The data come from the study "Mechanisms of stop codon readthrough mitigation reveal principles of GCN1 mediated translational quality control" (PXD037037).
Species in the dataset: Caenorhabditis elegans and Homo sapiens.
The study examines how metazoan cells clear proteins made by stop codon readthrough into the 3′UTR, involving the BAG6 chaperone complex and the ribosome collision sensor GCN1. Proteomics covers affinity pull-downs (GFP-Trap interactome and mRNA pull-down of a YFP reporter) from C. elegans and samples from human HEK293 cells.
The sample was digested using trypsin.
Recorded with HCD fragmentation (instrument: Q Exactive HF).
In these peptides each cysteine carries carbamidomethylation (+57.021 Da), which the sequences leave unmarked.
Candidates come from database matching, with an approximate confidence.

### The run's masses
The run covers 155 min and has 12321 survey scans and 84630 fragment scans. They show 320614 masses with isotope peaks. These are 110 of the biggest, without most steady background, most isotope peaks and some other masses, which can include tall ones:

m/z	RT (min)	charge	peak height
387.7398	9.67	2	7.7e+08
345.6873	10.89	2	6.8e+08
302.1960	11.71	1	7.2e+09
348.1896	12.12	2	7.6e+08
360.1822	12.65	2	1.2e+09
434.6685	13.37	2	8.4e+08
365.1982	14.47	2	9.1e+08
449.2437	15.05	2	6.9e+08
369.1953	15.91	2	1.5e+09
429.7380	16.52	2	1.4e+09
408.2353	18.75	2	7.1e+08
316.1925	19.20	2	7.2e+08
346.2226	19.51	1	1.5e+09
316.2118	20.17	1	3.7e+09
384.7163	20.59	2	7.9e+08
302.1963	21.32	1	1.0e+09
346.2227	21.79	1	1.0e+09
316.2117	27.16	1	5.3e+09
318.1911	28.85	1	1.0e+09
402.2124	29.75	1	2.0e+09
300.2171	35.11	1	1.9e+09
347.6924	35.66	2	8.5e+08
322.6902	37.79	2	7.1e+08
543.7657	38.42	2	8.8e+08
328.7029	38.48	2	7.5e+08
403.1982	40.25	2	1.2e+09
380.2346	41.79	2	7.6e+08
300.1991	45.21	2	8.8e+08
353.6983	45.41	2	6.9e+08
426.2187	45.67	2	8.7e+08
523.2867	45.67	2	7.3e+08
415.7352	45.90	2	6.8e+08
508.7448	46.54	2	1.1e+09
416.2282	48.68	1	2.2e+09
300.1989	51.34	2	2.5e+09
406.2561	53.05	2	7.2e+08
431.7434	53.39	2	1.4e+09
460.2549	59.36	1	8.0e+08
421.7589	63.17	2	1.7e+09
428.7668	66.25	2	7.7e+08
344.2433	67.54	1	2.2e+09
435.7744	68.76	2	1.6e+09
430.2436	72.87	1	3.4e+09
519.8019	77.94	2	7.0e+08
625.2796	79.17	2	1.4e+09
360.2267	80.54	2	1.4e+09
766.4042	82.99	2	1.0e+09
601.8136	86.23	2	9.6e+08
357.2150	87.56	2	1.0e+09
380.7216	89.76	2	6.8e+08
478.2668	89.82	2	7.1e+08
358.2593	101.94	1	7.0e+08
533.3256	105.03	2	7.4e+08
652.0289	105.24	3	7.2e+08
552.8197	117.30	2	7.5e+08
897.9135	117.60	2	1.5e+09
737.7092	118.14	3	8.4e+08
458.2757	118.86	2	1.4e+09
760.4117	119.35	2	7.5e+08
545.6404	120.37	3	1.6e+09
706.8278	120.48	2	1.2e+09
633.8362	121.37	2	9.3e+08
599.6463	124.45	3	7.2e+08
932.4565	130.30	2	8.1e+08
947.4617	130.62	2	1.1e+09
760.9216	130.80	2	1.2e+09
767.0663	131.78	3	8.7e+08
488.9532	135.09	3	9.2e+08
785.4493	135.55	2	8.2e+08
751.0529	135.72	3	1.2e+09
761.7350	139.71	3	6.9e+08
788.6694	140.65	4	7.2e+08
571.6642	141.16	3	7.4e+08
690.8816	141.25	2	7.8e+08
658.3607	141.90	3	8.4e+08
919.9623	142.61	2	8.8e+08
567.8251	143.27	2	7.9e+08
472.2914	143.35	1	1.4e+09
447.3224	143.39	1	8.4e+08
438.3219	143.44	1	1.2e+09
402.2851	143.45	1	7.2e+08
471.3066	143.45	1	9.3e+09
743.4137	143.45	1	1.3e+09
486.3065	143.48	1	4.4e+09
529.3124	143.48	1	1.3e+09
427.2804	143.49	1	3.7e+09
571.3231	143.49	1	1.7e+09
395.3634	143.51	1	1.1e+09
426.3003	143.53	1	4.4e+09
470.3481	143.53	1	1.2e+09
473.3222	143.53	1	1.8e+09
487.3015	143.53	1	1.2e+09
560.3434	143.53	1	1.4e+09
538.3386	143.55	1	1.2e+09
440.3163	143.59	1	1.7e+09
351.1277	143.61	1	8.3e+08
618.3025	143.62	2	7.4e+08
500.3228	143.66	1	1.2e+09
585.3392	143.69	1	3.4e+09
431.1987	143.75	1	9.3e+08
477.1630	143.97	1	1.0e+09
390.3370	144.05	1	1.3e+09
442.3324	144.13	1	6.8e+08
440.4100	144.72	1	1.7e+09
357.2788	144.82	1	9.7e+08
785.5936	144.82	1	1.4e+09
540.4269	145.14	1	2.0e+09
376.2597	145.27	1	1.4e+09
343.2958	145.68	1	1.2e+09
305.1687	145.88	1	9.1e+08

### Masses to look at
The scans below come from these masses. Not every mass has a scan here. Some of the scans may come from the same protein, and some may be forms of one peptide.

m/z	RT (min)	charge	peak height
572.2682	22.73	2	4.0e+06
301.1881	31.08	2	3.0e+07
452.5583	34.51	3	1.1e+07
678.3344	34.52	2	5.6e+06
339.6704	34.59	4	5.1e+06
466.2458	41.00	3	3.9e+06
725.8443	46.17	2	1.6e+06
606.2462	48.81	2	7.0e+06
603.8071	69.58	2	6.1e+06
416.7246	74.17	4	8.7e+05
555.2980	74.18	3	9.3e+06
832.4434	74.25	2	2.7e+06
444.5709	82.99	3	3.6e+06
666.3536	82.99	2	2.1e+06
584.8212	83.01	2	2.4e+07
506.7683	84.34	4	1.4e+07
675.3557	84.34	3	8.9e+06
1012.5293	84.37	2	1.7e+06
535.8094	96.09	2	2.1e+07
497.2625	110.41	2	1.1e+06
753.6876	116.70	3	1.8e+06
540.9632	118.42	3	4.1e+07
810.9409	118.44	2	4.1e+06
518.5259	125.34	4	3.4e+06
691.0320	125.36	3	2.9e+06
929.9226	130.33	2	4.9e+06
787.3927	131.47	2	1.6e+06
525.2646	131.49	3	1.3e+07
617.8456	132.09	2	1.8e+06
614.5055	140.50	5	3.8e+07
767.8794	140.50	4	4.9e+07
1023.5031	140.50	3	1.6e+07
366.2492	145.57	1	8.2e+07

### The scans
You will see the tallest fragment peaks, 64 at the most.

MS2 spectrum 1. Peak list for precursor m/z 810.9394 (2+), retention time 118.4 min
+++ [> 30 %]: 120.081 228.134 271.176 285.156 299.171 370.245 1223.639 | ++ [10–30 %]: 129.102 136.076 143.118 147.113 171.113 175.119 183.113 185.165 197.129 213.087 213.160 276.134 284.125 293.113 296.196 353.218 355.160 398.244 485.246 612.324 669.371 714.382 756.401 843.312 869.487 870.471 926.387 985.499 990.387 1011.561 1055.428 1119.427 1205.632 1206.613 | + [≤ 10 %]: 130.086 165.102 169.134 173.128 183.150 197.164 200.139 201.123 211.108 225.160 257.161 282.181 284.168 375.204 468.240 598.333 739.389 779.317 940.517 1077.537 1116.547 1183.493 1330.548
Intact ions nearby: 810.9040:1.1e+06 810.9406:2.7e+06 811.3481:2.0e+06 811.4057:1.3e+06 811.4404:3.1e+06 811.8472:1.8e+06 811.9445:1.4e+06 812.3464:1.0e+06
Fragment assignments: b_3 at 228.134, b_4 at 299.171, a_4 at 271.176, a_5 at 370.245, a_2 at 143.118, int VP at 197.129, y_7 at 756.401, b_2 at 171.113, y_12++ at 612.324, int LS-H2O at 183.113, y_4 at 485.246, int PDAA at 355.160, y_12-NH3 at 1206.613, int PDA at 284.125, int PD at 213.087, y_1 at 147.113, y_10 at 1011.561, y_1-H2O at 129.102, b_5 at 398.244, y_8 at 869.487, y_6 at 669.371, y_5 at 598.333, y_9 at 940.517, a_3 at 200.139, int LS at 201.123, int VP-CO at 169.134, int LS-CO at 173.128, y_1-NH3 at 130.086, y_2 at 284.168
Rank 1: GIGAVPDAALSALSNHK
Match confidence: high, 99%
Protein: Acetyl-CoA hydrolase (acer-1, Q18599)

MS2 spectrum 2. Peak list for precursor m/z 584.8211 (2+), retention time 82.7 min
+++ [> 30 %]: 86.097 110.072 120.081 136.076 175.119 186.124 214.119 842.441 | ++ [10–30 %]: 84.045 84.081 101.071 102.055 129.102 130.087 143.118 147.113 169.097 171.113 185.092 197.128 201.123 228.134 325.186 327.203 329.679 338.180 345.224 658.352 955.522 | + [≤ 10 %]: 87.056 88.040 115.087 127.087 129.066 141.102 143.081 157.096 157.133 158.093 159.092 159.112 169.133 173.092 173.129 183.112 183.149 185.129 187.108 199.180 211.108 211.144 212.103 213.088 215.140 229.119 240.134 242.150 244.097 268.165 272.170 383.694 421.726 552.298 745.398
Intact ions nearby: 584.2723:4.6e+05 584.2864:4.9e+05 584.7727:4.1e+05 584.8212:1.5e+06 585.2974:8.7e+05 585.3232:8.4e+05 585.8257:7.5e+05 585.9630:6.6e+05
Fragment assignments: imm L/I at 86.097, y_8 at 842.441, a_2 at 186.124, b_2 at 214.119, y_1 at 175.119, int VA-CO at 143.118, b_3 at 327.203, y_6 at 658.352, int VA at 171.113, y_9 at 955.522, y_6++ at 329.679, y_3 at 345.224, int PS at 185.092, int PS-CO at 157.096, y_8++ at 421.726, int LP at 211.144, a_1 at 87.056, int LP-CO at 183.149, imm D at 88.040, y_1-NH3 at 158.093
Rank 1: NVLPSPTDVAR
Match confidence: high, 99%
Protein: Thymosin beta (tth-1, O17389)

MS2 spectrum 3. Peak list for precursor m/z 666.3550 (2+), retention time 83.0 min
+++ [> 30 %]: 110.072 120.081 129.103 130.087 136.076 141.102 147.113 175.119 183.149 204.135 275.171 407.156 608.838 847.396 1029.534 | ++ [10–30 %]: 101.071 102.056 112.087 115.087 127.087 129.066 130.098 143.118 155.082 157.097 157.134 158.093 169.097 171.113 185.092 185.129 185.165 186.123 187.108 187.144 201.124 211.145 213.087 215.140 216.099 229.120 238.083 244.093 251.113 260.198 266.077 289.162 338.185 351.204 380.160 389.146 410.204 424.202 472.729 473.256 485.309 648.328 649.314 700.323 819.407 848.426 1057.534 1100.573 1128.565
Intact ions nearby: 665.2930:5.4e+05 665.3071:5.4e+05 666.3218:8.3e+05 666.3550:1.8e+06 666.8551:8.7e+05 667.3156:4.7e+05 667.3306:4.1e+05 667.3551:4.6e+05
Fragment assignments: b_7 at 847.396, y_2 at 204.135, y_1 at 147.113, y_3 at 275.171, y_1-H2O at 129.103, imm F at 120.081, y_1-NH3 at 130.087, a_9 at 1029.534, y_11++ at 608.838, b_9 at 1057.534, y_5 at 485.309, b_6 at 700.323, y_2-NH3 at 187.108, y_2-H2O at 186.123, imm E at 102.056, b_10 at 1128.565, b_7++ at 424.202, a_10 at 1100.573, b_8++ at 472.729, imm R-NH3 at 112.087
Rank 1: DEREVAFPIAGK
Match confidence: high, 99%
Protein: Acetyl-CoA hydrolase (acer-1, Q18599)

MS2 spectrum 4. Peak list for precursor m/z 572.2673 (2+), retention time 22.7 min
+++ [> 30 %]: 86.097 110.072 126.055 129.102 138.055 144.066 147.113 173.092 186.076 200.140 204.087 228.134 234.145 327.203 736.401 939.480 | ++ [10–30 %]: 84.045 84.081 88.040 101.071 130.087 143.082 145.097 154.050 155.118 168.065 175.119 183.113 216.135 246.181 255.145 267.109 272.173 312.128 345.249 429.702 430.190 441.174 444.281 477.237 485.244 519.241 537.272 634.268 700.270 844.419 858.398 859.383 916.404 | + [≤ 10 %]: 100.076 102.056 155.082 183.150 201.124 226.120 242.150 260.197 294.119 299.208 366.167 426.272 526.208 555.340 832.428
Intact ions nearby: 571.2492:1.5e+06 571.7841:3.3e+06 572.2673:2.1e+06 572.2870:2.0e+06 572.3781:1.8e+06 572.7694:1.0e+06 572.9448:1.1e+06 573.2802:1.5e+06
Fragment assignments: a_2 at 200.140, imm L/I at 86.097, b_2 at 228.134, y_1-H2O at 129.102, y_1 at 147.113, y_8 at 916.404, imm K-NH3 at 84.081, y_1-NH3 at 130.087, imm E-H2O at 84.045, y_5 at 634.268, imm Q at 101.071, y_7 at 859.383, y_4 at 519.241, y_7++ at 430.190, imm D at 88.040, imm E at 102.056
Rank 1: NIGPQN[Deamidated]DQEK
Match confidence: fairly high, 95%
Protein: Acetyl-CoA hydrolase (acer-1, Q18599)

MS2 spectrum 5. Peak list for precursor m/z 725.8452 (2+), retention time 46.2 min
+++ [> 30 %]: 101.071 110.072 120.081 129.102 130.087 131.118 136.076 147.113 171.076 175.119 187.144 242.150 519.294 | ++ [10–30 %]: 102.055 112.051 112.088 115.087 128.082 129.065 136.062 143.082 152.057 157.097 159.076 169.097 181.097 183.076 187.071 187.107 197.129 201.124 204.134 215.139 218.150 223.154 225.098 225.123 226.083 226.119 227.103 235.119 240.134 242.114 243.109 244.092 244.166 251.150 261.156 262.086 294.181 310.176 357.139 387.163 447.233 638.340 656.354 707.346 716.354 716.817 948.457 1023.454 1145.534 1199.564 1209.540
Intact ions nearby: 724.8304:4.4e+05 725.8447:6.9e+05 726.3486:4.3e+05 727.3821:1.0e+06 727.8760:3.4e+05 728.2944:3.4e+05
Fragment assignments: imm H at 110.072, y_1-H2O at 129.102, y_1 at 147.113, y_4 at 519.294, y_1-NH3 at 130.087, imm Y at 136.076, imm Q at 101.071, b_2 at 242.150, imm F at 120.081, imm E at 102.055, y_2 at 294.181, y_7 at 948.457, y_9-CH4SO at 1145.534, b_2-NH3 at 225.123, y_9 at 1209.540, y_5 at 656.354
Rank 1: IQNM[Oxidation]YEHPQFK
Match confidence: high, 99%
Protein: ABC transporter, class E (abce-1, Q9U2K8)

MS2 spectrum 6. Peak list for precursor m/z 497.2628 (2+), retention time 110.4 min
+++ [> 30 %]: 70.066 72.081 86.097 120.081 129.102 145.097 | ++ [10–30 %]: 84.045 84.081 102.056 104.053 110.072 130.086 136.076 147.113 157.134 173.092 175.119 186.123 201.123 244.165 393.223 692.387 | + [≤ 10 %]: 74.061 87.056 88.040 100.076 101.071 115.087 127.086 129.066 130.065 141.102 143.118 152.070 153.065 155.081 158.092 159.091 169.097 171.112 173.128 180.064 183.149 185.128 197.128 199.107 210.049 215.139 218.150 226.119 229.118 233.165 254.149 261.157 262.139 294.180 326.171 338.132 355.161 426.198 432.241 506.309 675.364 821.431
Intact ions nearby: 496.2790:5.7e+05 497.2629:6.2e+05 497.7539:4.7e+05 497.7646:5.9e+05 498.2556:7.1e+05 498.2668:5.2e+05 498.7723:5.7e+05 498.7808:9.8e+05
Fragment assignments: imm L/I at 86.097, imm F at 120.081, a_2 at 145.097, b_2 at 173.092, y_1 at 175.119, y_5 at 692.387, imm E at 102.056, y_3 at 393.223, imm E-H2O at 84.045, y_4 at 506.309, a_1 at 74.061, y_6 at 821.431, imm W at 159.091, b_2-H2O at 155.081, y_1-NH3 at 158.092, y_5-NH3 at 675.364
Rank 1: TAEWLAFR
Match confidence: high, 99%
Protein: Probable geranylgeranyl transferase type-2 subunit beta (ggtb-1, P41992)

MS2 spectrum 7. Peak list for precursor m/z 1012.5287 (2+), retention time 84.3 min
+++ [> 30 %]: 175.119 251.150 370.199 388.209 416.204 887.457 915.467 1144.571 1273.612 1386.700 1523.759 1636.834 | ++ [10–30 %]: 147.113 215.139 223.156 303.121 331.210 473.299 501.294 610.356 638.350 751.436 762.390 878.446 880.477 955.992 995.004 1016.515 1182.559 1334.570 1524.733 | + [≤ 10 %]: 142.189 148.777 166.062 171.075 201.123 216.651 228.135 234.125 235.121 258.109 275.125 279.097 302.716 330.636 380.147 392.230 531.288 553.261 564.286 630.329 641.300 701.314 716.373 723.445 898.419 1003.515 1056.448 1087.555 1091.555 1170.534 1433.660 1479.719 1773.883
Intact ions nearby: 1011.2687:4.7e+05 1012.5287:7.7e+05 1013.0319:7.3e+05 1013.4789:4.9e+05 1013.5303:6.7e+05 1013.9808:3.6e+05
Fragment assignments: y_14 at 1523.759, b_3 at 388.209, b_2 at 251.150, y_13 at 1386.700, y_12 at 1273.612, b_3-H2O at 370.199, y_15 at 1636.834, y_11 at 1144.571, y_16++ at 887.457, y_8 at 915.467, y_1 at 175.119, b_4 at 501.294, y_14++ at 762.390, y_3 at 331.210, y_17++ at 955.992, a_2 at 223.156, b_5 at 638.350, b_6 at 751.436, y_9 at 1016.515, a_5 at 610.356, y_16-H2O++ at 878.446, a_4 at 473.299, b_7 at 880.477, y_5 at 531.288, precursor-H2O++ at 1003.515, y_16 at 1773.883, y_10 at 1087.555, a_6 at 723.445, int HH at 275.125, int EGA at 258.109
Rank 1: LHHLHLEGATPWTAEGVR
Match confidence: high, 99%
Protein: Acetyl-CoA hydrolase (acer-1, Q18599)

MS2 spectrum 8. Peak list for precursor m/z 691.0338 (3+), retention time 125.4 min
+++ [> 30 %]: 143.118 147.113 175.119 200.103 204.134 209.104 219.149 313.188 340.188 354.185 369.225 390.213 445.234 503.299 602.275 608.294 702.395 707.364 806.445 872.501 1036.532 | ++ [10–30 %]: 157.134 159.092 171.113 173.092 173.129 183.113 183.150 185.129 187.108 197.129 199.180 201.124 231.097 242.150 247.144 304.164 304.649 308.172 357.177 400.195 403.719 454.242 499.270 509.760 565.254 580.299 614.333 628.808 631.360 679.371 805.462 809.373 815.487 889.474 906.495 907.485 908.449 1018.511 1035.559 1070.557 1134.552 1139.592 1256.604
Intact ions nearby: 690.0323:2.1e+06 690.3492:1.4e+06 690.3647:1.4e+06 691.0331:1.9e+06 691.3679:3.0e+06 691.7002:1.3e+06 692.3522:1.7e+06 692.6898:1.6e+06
Fragment assignments: b_4 at 445.234, y_3 at 390.213, b_6 at 707.364, y_6 at 702.395, b_5 at 608.294, b_7 at 806.445, y_8 at 872.501, y_2 at 204.134, b_6++ at 354.185, y_4 at 503.299, y_1 at 147.113, int IAQ at 313.188, int AQ at 200.103, b_9 at 1036.532, b_2 at 209.104, int GI-CO at 143.118, int QL at 242.150, int GI at 171.113, a_5 at 580.299, b_5++ at 304.649, b_8-H2O at 889.474, y_9 at 1035.559, b_7++ at 403.719, y_5 at 631.360, b_3 at 308.172, int VT at 201.124, int VHYV at 499.270, int TE at 231.097, int VHY at 400.195, imm W at 159.092, b_8++ at 454.242, int IA-CO at 157.134, b_9-H2O at 1018.511, b_9-H2O++ at 509.760, b_11 at 1256.604, y_7 at 815.487, b_8 at 907.485, y_5-NH3 at 614.333, int IA at 185.129, a_6 at 679.371, b_11++ at 628.808, int VT-H2O at 183.113, int VT-CO at 173.129, y_2-NH3 at 187.108
Rank 1: AHVHYVVTEYGIAQLWGK
Match confidence: high, 99%
Protein: Acetyl-CoA hydrolase (acer-1, Q18599)

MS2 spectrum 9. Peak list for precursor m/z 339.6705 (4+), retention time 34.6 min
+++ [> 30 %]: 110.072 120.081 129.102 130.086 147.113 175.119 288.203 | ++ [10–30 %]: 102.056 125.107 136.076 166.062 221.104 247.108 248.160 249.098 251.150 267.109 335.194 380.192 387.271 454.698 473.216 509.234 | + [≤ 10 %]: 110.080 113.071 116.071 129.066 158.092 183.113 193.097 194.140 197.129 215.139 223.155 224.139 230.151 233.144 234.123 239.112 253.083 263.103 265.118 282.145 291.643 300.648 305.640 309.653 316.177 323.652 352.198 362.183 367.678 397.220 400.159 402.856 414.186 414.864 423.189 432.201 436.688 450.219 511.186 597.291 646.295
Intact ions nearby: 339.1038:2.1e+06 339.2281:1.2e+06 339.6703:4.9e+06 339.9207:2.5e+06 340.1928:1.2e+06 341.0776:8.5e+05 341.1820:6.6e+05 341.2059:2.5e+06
Fragment assignments: imm H at 110.072, imm F at 120.081, y_1-H2O at 129.102, y_1-NH3 at 130.086, y_1 at 147.113, b_2 at 251.150, int HE at 267.109, b_3 at 380.192, int HE-H2O at 249.098, y_3 at 335.194, imm E at 102.056, y_2 at 248.160, int HEIE at 509.234, y_5 at 597.291, y_4 at 450.219, y_7-H2O++ at 423.189, b_2-H2O at 233.144, a_3 at 352.198, b_3-H2O at 362.183, y_10+++ at 414.864, int HE-CO at 239.112, y_2-H2O at 230.151, int FD at 263.103, a_2 at 223.155, y_6++ at 367.678, y_2-NH3++ at 116.071, int HFD at 400.159, y_7++ at 432.201
Rank 1: IHEIEHFDSTK
Match confidence: high, 99%
Protein: Thymosin beta (tth-1, O17389)

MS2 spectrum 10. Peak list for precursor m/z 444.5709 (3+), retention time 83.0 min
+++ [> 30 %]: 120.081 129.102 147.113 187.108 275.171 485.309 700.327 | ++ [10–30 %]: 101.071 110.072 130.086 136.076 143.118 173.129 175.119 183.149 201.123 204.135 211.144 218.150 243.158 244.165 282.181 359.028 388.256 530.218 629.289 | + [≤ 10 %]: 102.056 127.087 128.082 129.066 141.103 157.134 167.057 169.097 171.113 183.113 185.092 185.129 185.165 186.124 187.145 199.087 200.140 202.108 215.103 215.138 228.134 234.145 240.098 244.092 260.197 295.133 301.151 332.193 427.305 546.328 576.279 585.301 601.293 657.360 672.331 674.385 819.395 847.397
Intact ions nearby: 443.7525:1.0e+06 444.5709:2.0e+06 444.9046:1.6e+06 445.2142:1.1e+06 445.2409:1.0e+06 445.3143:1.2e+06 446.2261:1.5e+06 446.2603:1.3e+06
Same neutral mass as scan 3, in a different charge state and at about the same time. Shared peaks include that scan's b_6, b_7, y_1, y_2, y_3 and y_5.
Fragment assignments: imm F at 120.081, y_2-NH3 at 187.108, y_3 at 275.171, y_1 at 147.113, b_6 at 700.327, y_1-H2O at 129.102, y_5 at 485.309, int PI-CO at 183.149, y_5++ at 243.158, y_1-NH3 at 130.086, y_2 at 204.135, b_5 at 629.289, int PI at 211.144, int PIA at 282.181, b_4 at 530.218, int VA-CO at 143.118, y_4 at 388.256, int AG-CO at 101.071, a_6 at 672.331, imm E at 102.056, int VA at 171.113, int IA at 185.129, int IA-CO at 157.134, a_5 at 601.293, int AG at 129.066, a_7 at 819.395, y_2-H2O at 186.124, b_7 at 847.397
Rank 1: DEREVAFPIAGK
Match confidence: high, 99%
Protein: Acetyl-CoA hydrolase (acer-1, Q18599)

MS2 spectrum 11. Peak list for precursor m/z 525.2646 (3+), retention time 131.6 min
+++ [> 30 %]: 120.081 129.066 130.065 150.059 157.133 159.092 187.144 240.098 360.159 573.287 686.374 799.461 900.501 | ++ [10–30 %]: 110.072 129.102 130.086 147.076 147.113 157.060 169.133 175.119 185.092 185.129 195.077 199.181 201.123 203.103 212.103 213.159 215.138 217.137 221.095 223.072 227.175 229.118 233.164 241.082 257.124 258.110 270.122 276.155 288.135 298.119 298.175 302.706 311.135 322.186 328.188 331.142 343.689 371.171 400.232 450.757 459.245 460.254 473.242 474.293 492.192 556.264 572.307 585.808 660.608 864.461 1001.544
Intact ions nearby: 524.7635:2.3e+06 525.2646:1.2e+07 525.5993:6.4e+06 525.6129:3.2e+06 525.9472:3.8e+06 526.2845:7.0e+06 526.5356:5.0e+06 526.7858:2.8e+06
Fragment assignments: y_5 at 686.374, b_2-H2O at 240.098, imm W at 159.092, y_4 at 573.287, y_6 at 799.461, imm F at 120.081, y_7 at 900.501, int TI-CO at 187.144, y_2 at 322.186, y_8 at 1001.544, imm H at 110.072, b_2-NH3 at 241.082, y_1 at 175.119, y_3 at 459.245, int WT at 288.135, y_6++ at 400.232, int TI at 215.138, y_7++ at 450.757, int TT-H2O at 185.092, y_5++ at 343.689, int WT-H2O at 270.122, y_4-NH3 at 556.264, y_9-NH3++ at 585.808, b_2 at 258.110, int II-CO at 199.181, int II at 227.175, int TT at 203.103
Rank 1: EQEWTTIINHFR
Match confidence: high, 99%
Protein: ABC transporter, class E (abce-1, Q9U2K8)

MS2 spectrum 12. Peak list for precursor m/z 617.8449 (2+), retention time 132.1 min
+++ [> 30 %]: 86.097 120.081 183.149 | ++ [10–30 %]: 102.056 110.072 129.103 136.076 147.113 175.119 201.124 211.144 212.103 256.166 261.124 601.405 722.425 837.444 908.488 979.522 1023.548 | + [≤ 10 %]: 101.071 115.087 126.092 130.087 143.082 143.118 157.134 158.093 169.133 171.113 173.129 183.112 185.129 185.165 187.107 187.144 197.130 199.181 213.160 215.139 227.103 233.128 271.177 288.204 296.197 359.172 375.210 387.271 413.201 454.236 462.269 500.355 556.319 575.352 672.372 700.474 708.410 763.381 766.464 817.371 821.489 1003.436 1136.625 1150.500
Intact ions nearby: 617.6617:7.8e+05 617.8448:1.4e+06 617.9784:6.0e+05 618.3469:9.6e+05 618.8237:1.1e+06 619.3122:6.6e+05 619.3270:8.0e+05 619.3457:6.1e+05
Fragment assignments: imm L/I at 86.097, imm F at 120.081, y_1 at 175.119, y_9 at 979.522, y_8 at 908.488, b_3 at 256.166, y_6 at 722.425, y_7 at 837.444, a_2 at 115.087, b_2 at 143.082, y_4 at 462.269, y_1-NH3 at 158.093, y_5 at 575.352
Rank 1: AAIAADFLSISR
Match confidence: high, 98%
Protein: PAP-associated domain-containing protein (gldr-2, G5EFR3)

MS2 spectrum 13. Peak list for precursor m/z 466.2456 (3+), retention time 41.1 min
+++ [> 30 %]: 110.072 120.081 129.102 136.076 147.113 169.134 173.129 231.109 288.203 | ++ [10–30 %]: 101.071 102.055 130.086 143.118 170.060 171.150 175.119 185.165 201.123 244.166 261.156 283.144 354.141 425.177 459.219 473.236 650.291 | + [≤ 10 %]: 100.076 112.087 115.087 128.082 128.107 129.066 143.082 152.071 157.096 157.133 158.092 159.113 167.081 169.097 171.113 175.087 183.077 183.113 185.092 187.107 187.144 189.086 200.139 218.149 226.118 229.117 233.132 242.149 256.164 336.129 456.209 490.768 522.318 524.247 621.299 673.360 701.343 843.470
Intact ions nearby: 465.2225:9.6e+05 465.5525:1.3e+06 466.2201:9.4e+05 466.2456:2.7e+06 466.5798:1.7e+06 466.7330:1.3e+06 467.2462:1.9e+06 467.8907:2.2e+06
Fragment assignments: a_2 at 173.129, y_1-H2O at 129.102, imm H at 110.072, y_1 at 147.113, y_1-NH3 at 130.086, b_2 at 201.123, int SEH at 354.141, imm E at 102.055, y_2 at 261.156, int SEHA at 425.177, y_9++ at 490.768, int SEH-H2O at 336.129, y_6 at 673.360, b_2-H2O at 183.113, y_8 at 843.470, int AVA at 242.149
Rank 1: SLSEHAVANNLNK
Match confidence: high, 99%
Protein: Acetyl-CoA hydrolase (acer-1, Q18599)

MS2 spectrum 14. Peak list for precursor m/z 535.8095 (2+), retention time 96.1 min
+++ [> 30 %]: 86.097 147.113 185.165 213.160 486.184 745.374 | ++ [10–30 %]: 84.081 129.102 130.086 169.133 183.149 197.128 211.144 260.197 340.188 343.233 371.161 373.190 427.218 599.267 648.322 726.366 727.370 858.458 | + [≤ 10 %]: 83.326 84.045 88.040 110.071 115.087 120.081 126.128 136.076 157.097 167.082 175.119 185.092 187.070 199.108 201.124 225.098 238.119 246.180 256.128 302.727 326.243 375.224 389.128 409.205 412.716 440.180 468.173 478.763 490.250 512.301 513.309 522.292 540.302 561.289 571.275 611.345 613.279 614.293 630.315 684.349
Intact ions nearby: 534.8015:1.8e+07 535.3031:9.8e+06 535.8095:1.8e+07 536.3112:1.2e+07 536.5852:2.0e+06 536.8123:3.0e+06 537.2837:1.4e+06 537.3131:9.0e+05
Fragment assignments: a_2 at 185.165, b_2 at 213.160, imm L/I at 86.097, y_7 at 745.374, y_1 at 147.113, int PSADD at 486.184, y_7++ at 373.190, y_2 at 260.197, y_1-H2O at 129.102, y_1-NH3 at 130.086, int LP at 211.144, y_6 at 648.322, y_8 at 858.458, int PSADDI at 599.267, int LP-CO at 183.149, imm K-NH3 at 84.081, int PS at 185.092, y_3 at 375.224, imm D at 88.040, y_5 at 561.289, int PSA at 256.128, y_6-H2O at 630.315, y_4 at 490.250, int PS-CO at 157.097, b_3 at 326.243, int SADD at 389.128, int PS-H2O at 167.082, int PSA-H2O at 238.119, int AD at 187.070
Rank 1: IVLPSADDIK
Match confidence: high, 99%
Protein: Thymosin beta (tth-1, O17389)

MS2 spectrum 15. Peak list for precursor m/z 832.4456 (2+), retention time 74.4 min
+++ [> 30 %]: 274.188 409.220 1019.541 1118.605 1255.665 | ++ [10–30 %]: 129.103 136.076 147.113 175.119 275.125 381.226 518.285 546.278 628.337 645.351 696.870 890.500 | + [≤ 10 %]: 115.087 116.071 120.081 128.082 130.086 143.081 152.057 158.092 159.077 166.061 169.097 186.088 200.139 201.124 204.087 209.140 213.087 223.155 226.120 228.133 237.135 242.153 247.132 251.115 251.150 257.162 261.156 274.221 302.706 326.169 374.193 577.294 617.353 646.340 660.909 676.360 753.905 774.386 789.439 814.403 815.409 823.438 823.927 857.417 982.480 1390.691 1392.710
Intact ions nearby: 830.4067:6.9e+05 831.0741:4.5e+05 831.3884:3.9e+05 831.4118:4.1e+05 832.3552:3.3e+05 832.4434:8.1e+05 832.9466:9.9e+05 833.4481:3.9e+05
Fragment assignments: y_2 at 274.188, y_11 at 1255.665, y_10 at 1118.605, y_9 at 1019.541, b_4 at 409.220, y_1 at 175.119, b_5 at 546.278, y_11++ at 628.337, a_4 at 381.226, a_5 at 518.285, y_12++ at 696.870, b_6 at 645.351, y_8 at 890.500, int HH at 275.125, b_13 at 1390.691, b_7 at 774.386, y_6 at 676.360, int HV at 237.135, b_2 at 159.077, a_6 at 617.353, y_5 at 577.294, int LH at 251.150, y_12 at 1392.710, y_1-NH3 at 158.092, int HV-CO at 209.140, precursor-NH3++ at 823.927, precursor-H2O++ at 823.438, int LH-CO at 223.155, y_7 at 789.439, int HHV at 374.193, int HH-CO at 247.132, y_2-NH3 at 257.162, b_8-H2O at 857.417
Rank 1: SALHHVETIVSTDVR
Match confidence: high, 99%
Protein: Thymosin beta (tth-1, O17389)

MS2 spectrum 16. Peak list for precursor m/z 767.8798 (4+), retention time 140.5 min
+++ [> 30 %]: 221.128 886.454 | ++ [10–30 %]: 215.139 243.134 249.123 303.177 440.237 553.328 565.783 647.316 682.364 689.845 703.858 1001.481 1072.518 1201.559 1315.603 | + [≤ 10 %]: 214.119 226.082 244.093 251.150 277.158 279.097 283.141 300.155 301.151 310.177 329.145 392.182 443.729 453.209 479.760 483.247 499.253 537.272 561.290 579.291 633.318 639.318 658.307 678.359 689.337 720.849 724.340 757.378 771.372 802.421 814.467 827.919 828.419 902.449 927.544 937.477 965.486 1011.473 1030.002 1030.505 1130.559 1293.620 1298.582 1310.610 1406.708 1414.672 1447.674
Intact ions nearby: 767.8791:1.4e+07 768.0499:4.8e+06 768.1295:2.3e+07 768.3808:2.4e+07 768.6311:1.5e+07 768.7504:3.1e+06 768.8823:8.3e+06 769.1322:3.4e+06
Fragment assignments: a_2 at 221.128, y_7 at 886.454, y_8 at 1001.481, y_11 at 1315.603, y_9 at 1072.518, int EL-CO at 215.139, y_5 at 682.364, y_3 at 440.237, b_13++ at 689.845, b_2 at 249.123, y_2 at 303.177, int EL at 243.134, y_10 at 1201.559, b_14++ at 771.372, y_12 at 1414.672, int NE at 244.093, b_15++ 13C at 828.419, y_7++ at 443.729, b_15++ at 827.919, int IDY at 392.182, int GDGV at 329.145, y_11-NH3 at 1298.582, int IH at 251.150, int DY at 279.097, y_11++ at 658.307, int VN at 214.119, int SHID at 453.209, int NE-H2O at 226.082
Rank 1: TFGDGVIHVSHIDYLVNEADGFELHQR
Match confidence: high, 99%
Protein: Acetyl-CoA hydrolase (acer-1, Q18599)

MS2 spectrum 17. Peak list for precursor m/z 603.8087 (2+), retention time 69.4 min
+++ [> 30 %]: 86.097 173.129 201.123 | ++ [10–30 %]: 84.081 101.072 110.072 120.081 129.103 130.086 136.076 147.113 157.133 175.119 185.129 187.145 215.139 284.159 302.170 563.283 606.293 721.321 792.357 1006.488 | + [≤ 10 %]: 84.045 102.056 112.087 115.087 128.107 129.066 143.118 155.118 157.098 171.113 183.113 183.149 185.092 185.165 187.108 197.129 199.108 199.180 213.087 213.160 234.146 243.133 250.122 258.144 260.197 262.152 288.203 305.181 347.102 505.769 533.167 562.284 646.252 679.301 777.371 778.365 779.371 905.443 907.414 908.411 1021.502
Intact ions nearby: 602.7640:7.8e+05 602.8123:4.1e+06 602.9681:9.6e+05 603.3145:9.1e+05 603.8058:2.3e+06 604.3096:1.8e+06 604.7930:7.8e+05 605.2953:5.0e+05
Fragment assignments: a_2 at 173.129, imm L/I at 86.097, b_2 at 201.123, int TI-CO at 187.145, y_7 at 792.357, int IA-CO at 157.133, y_9 at 1006.488, y_1-H2O at 129.103, y_1 at 147.113, int IA at 185.129, int TI at 215.139, b_3-H2O at 284.159, y_5 at 606.293, imm K-NH3 at 84.081, y_1-NH3 at 130.086, b_3 at 302.170, y_6 at 721.321, y_2 at 260.197, y_8 at 905.443, imm E at 102.056, imm E-H2O at 84.045, int ADC at 347.102, int EL at 243.133, b_2-H2O at 183.113, int TI-H2O at 197.129
Rank 1: TVTIADCGELK
Match confidence: high, 99%
Protein: Peptidyl-prolyl cis-trans isomerase 1 (cyn-1, P52009)

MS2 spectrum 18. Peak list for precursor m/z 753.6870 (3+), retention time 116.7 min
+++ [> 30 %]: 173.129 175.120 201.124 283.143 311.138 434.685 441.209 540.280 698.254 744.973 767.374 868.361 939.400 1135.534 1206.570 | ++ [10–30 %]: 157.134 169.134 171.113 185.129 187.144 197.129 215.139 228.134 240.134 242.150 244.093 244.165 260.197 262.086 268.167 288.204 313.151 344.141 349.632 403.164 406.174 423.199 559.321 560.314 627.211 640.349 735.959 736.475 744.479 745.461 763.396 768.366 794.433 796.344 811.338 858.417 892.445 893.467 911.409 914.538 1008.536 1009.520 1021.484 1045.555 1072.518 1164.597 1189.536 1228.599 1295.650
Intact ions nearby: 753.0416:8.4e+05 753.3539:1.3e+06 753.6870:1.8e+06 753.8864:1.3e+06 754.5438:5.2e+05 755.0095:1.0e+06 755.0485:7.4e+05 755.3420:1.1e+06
Fragment assignments: b_9 at 939.400, b_6 at 698.254, b_8 at 868.361, b_8++ at 434.685, y_10 at 1206.570, y_9 at 1135.534, y_7 at 892.445, b_5 at 627.211, int ALG at 242.150, b_7++ at 406.174, y_3++ at 187.144, b_7 at 811.338, y_6 at 763.396, y_2 at 260.197, a_9 at 911.409, y_8 at 1021.484, b_6++ at 349.632, y_10-NH3 at 1189.536
Rank 1: HECAEALGAIANEECTEILK picked at isotope +1
Match confidence: high, 99%
Protein: Deoxyhypusine hydroxylase (dohh-1, Q17949)

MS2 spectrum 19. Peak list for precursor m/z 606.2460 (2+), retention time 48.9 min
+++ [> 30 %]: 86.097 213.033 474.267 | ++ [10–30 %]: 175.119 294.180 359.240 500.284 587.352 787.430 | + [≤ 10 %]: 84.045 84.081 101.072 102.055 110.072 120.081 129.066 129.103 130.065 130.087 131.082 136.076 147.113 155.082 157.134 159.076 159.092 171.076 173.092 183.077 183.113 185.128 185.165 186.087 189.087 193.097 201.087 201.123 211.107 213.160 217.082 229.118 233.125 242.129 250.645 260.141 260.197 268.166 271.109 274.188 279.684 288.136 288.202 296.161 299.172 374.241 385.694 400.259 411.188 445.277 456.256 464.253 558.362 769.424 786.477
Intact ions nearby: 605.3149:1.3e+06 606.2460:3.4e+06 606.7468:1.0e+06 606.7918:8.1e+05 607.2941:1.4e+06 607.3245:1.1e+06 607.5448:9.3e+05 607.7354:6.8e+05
Fragment assignments: -
Rank 1: no reliable match

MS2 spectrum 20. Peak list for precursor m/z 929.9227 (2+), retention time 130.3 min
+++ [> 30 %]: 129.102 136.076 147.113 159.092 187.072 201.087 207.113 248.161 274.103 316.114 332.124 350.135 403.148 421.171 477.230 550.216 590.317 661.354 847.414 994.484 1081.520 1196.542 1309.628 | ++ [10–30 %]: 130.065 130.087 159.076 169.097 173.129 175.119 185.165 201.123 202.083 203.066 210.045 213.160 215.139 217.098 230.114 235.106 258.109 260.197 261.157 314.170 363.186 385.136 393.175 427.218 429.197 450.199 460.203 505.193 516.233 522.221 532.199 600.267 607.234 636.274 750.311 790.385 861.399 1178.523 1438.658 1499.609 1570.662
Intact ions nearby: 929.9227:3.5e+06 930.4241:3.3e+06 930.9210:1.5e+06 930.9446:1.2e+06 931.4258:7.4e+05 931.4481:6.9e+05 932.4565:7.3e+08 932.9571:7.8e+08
Fragment assignments: b_3 at 350.135, y_11 at 1196.542, y_8 at 847.414, y_4 at 477.230, b_3-H2O at 332.124, y_12 at 1309.628, y_10 at 1081.520, y_6 at 661.354, y_1 at 147.113, y_2 at 248.161, int SDAE at 403.148, y_1-H2O at 129.102, int DA at 187.072, int AE at 201.087, y_9 at 994.484, b_4 at 421.171, y_5 at 590.317, int DAE at 316.114, b_5 at 550.216, int SDA at 274.103, a_2 at 207.113, y_1-NH3 at 130.087, b_2 at 235.106, int DA-CO at 159.076, b_5-H2O at 532.199, int GEA at 258.109, y_13 at 1438.658, a_4 at 393.175, y_3 at 363.186, a_5 at 522.221, y_4-NH3 at 460.203, int SD at 203.066, int DAEI at 429.197, b_2-H2O at 217.098, y_7 at 790.385, y_11-H2O at 1178.523, int AEI at 314.170
Rank 1: FSDAEIDSFGEALNDTK
Match confidence: high, 99%
Protein: Deoxyhypusine hydroxylase (dohh-1, Q17949)

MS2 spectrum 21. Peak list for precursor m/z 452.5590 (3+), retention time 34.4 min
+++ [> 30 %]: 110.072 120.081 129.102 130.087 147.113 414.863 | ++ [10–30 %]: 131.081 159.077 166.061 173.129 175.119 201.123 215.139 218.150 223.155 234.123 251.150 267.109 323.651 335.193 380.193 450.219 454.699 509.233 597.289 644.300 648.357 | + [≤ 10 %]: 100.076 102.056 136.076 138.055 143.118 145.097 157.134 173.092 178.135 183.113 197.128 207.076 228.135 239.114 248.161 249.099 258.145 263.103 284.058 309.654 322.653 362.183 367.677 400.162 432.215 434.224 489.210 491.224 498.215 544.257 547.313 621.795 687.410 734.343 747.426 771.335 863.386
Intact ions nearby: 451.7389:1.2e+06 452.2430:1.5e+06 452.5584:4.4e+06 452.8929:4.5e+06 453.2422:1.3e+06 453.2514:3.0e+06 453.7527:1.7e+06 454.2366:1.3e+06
The same neutral mass as scan 9, at another charge and at about the same time. Recurring here: scan 9's b_3, y_1, y_2, y_3, y_4, y_5, y_6++ and y_10+++.
Fragment assignments: imm H at 110.072, y_1-H2O at 129.102, y_1 at 147.113, y_1-NH3 at 130.087, imm F at 120.081, y_10+++ at 414.863, b_2 at 251.150, int HE at 267.109, b_3 at 380.193, y_5 at 597.289, y_3 at 335.193, int HEIE at 509.233, a_2 at 223.155, y_4 at 450.219, imm E at 102.056, int HE-H2O at 249.099, int HE-CO at 239.114, y_2 at 248.161, y_10++ at 621.795, y_6++ at 367.677, y_6 at 734.343, y_7 at 863.386, y_9-H2O++ at 544.257, int FD at 263.103, int HFD at 400.162, b_3-H2O at 362.183
Rank 1: IHEIEHFDSTK
Match confidence: high, 99%
Protein: Thymosin beta (tth-1, O17389)

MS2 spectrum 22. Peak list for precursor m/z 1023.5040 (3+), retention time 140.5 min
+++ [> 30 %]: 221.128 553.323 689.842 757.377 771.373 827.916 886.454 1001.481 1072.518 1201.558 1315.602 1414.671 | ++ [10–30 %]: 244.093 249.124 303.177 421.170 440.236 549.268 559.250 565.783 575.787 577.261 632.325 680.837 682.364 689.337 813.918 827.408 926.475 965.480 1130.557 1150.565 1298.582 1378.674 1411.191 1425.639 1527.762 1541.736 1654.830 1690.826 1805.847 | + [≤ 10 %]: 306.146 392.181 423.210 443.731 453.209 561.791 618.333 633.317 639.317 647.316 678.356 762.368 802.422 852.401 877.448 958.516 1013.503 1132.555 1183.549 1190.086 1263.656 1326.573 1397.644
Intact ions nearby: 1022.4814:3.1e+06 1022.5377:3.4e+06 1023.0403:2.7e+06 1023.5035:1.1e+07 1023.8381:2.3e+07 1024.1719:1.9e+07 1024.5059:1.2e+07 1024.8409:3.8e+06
The same neutral mass as scan 16, in a different charge state and at about the same time. Shared peaks include that scan's y_5, y_7, y_7++, y_8, y_9, y_10, y_11 and y_12.
Fragment assignments: b_13++ at 689.842, y_11 at 1315.602, y_7 at 886.454, a_2 at 221.128, b_14++ at 771.373, y_9 at 1072.518, y_8 at 1001.481, y_12 at 1414.671, b_15++ at 827.916, y_4 at 553.323, y_10 at 1201.558, y_3 at 440.236, y_2 at 303.177, b_2 at 249.124, y_5 at 682.364, b_11++ at 575.787, b_9 at 926.475, b_8 at 827.408, y_11-NH3 at 1298.582, y_15 at 1805.847, y_13 at 1527.762, b_6-H2O at 559.250, b_13 at 1378.674, b_13-H2O++ at 680.837, b_6 at 577.261, b_11 at 1150.565, b_15 at 1654.830, a_6 at 549.268, b_4 at 421.170, b_14 at 1541.736, y_14 at 1690.826, int NE at 244.093, b_12++ at 632.325, b_16++ at 877.448, y_10-H2O at 1183.549, y_7++ at 443.731, y_12-NH3 at 1397.644, b_10 at 1013.503, int SHID at 453.209, b_14-H2O++ at 762.368, int IDY at 392.181, y_20++ at 1190.086, b_12 at 1263.656, b_11-H2O at 1132.555, b_3 at 306.146, y_3-NH3 at 423.210
Rank 1: TFGDGVIHVSHIDYLVNEADGFELHQR
Match confidence: high, 99%
Protein: Acetyl-CoA hydrolase (acer-1, Q18599)

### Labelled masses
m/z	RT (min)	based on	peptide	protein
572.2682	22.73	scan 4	NIGPQN[Deamidated]DQEK	acer-1
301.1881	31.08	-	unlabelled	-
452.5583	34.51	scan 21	IHEIEHFDSTK	tth-1
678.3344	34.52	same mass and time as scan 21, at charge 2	IHEIEHFDSTK	tth-1
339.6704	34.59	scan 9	IHEIEHFDSTK	tth-1
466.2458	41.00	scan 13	SLSEHAVANNLNK	acer-1
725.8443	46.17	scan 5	IQNM[Oxidation]YEHPQFK	abce-1
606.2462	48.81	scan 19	unlabelled	-
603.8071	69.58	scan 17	TVTIADCGELK	cyn-1
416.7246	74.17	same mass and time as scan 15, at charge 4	SALHHVETIVSTDVR	tth-1
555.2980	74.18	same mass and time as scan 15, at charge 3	SALHHVETIVSTDVR	tth-1
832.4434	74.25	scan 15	SALHHVETIVSTDVR	tth-1
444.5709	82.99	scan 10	DEREVAFPIAGK	acer-1
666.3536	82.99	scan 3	DEREVAFPIAGK	acer-1
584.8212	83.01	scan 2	NVLPSPTDVAR	tth-1
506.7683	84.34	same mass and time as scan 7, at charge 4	LHHLHLEGATPWTAEGVR	acer-1
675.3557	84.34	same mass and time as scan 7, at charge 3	LHHLHLEGATPWTAEGVR	acer-1
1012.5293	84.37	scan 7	LHHLHLEGATPWTAEGVR	acer-1
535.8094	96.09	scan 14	IVLPSADDIK	tth-1
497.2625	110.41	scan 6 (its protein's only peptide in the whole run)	TAEWLAFR	ggtb-1 (rests on one peptide)
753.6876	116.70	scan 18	HECAEALGAIANEECTEILK picked at isotope +1	dohh-1
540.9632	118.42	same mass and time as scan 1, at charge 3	GIGAVPDAALSALSNHK	acer-1
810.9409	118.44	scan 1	GIGAVPDAALSALSNHK	acer-1
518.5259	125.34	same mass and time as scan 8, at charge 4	AHVHYVVTEYGIAQLWGK	acer-1
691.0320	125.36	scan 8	AHVHYVVTEYGIAQLWGK	acer-1
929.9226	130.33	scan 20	FSDAEIDSFGEALNDTK	dohh-1
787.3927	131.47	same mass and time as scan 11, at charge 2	EQEWTTIINHFR	abce-1
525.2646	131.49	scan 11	EQEWTTIINHFR	abce-1
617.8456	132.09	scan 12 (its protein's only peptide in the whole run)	AAIAADFLSISR	gldr-2 (rests on one peptide)
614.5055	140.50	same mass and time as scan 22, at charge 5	TFGDGVIHVSHIDYLVNEADGFELHQR	acer-1
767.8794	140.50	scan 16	TFGDGVIHVSHIDYLVNEADGFELHQR	acer-1
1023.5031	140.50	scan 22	TFGDGVIHVSHIDYLVNEADGFELHQR	acer-1
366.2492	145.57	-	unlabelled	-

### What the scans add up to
- Scans 1, 3, 4, 7, 8, 10, 13, 16 and 22: 7 peptides of Acetyl-CoA hydrolase (acer-1, Q18599). These scans cover residues 25-36, 71-83, 86-103, 193-229, 249-265 and 418-435 of its 471 residues.
- Scans 2, 9, 14, 15 and 21: 4 peptides of Thymosin beta (tth-1, O17389). These scans cover residues 51-61, 71-80, 109-119 and 132-146 of its 151 residues.
- Scans 5 and 11: 2 peptides of ABC transporter, class E (abce-1, Q9U2K8). These scans cover residues 148-159 and 442-452 of its 610 residues.
- Scans 18 and 20: 2 peptides of Deoxyhypusine hydroxylase (dohh-1, Q17949). These scans cover residues 7-23 and 245-264 of its 298 residues.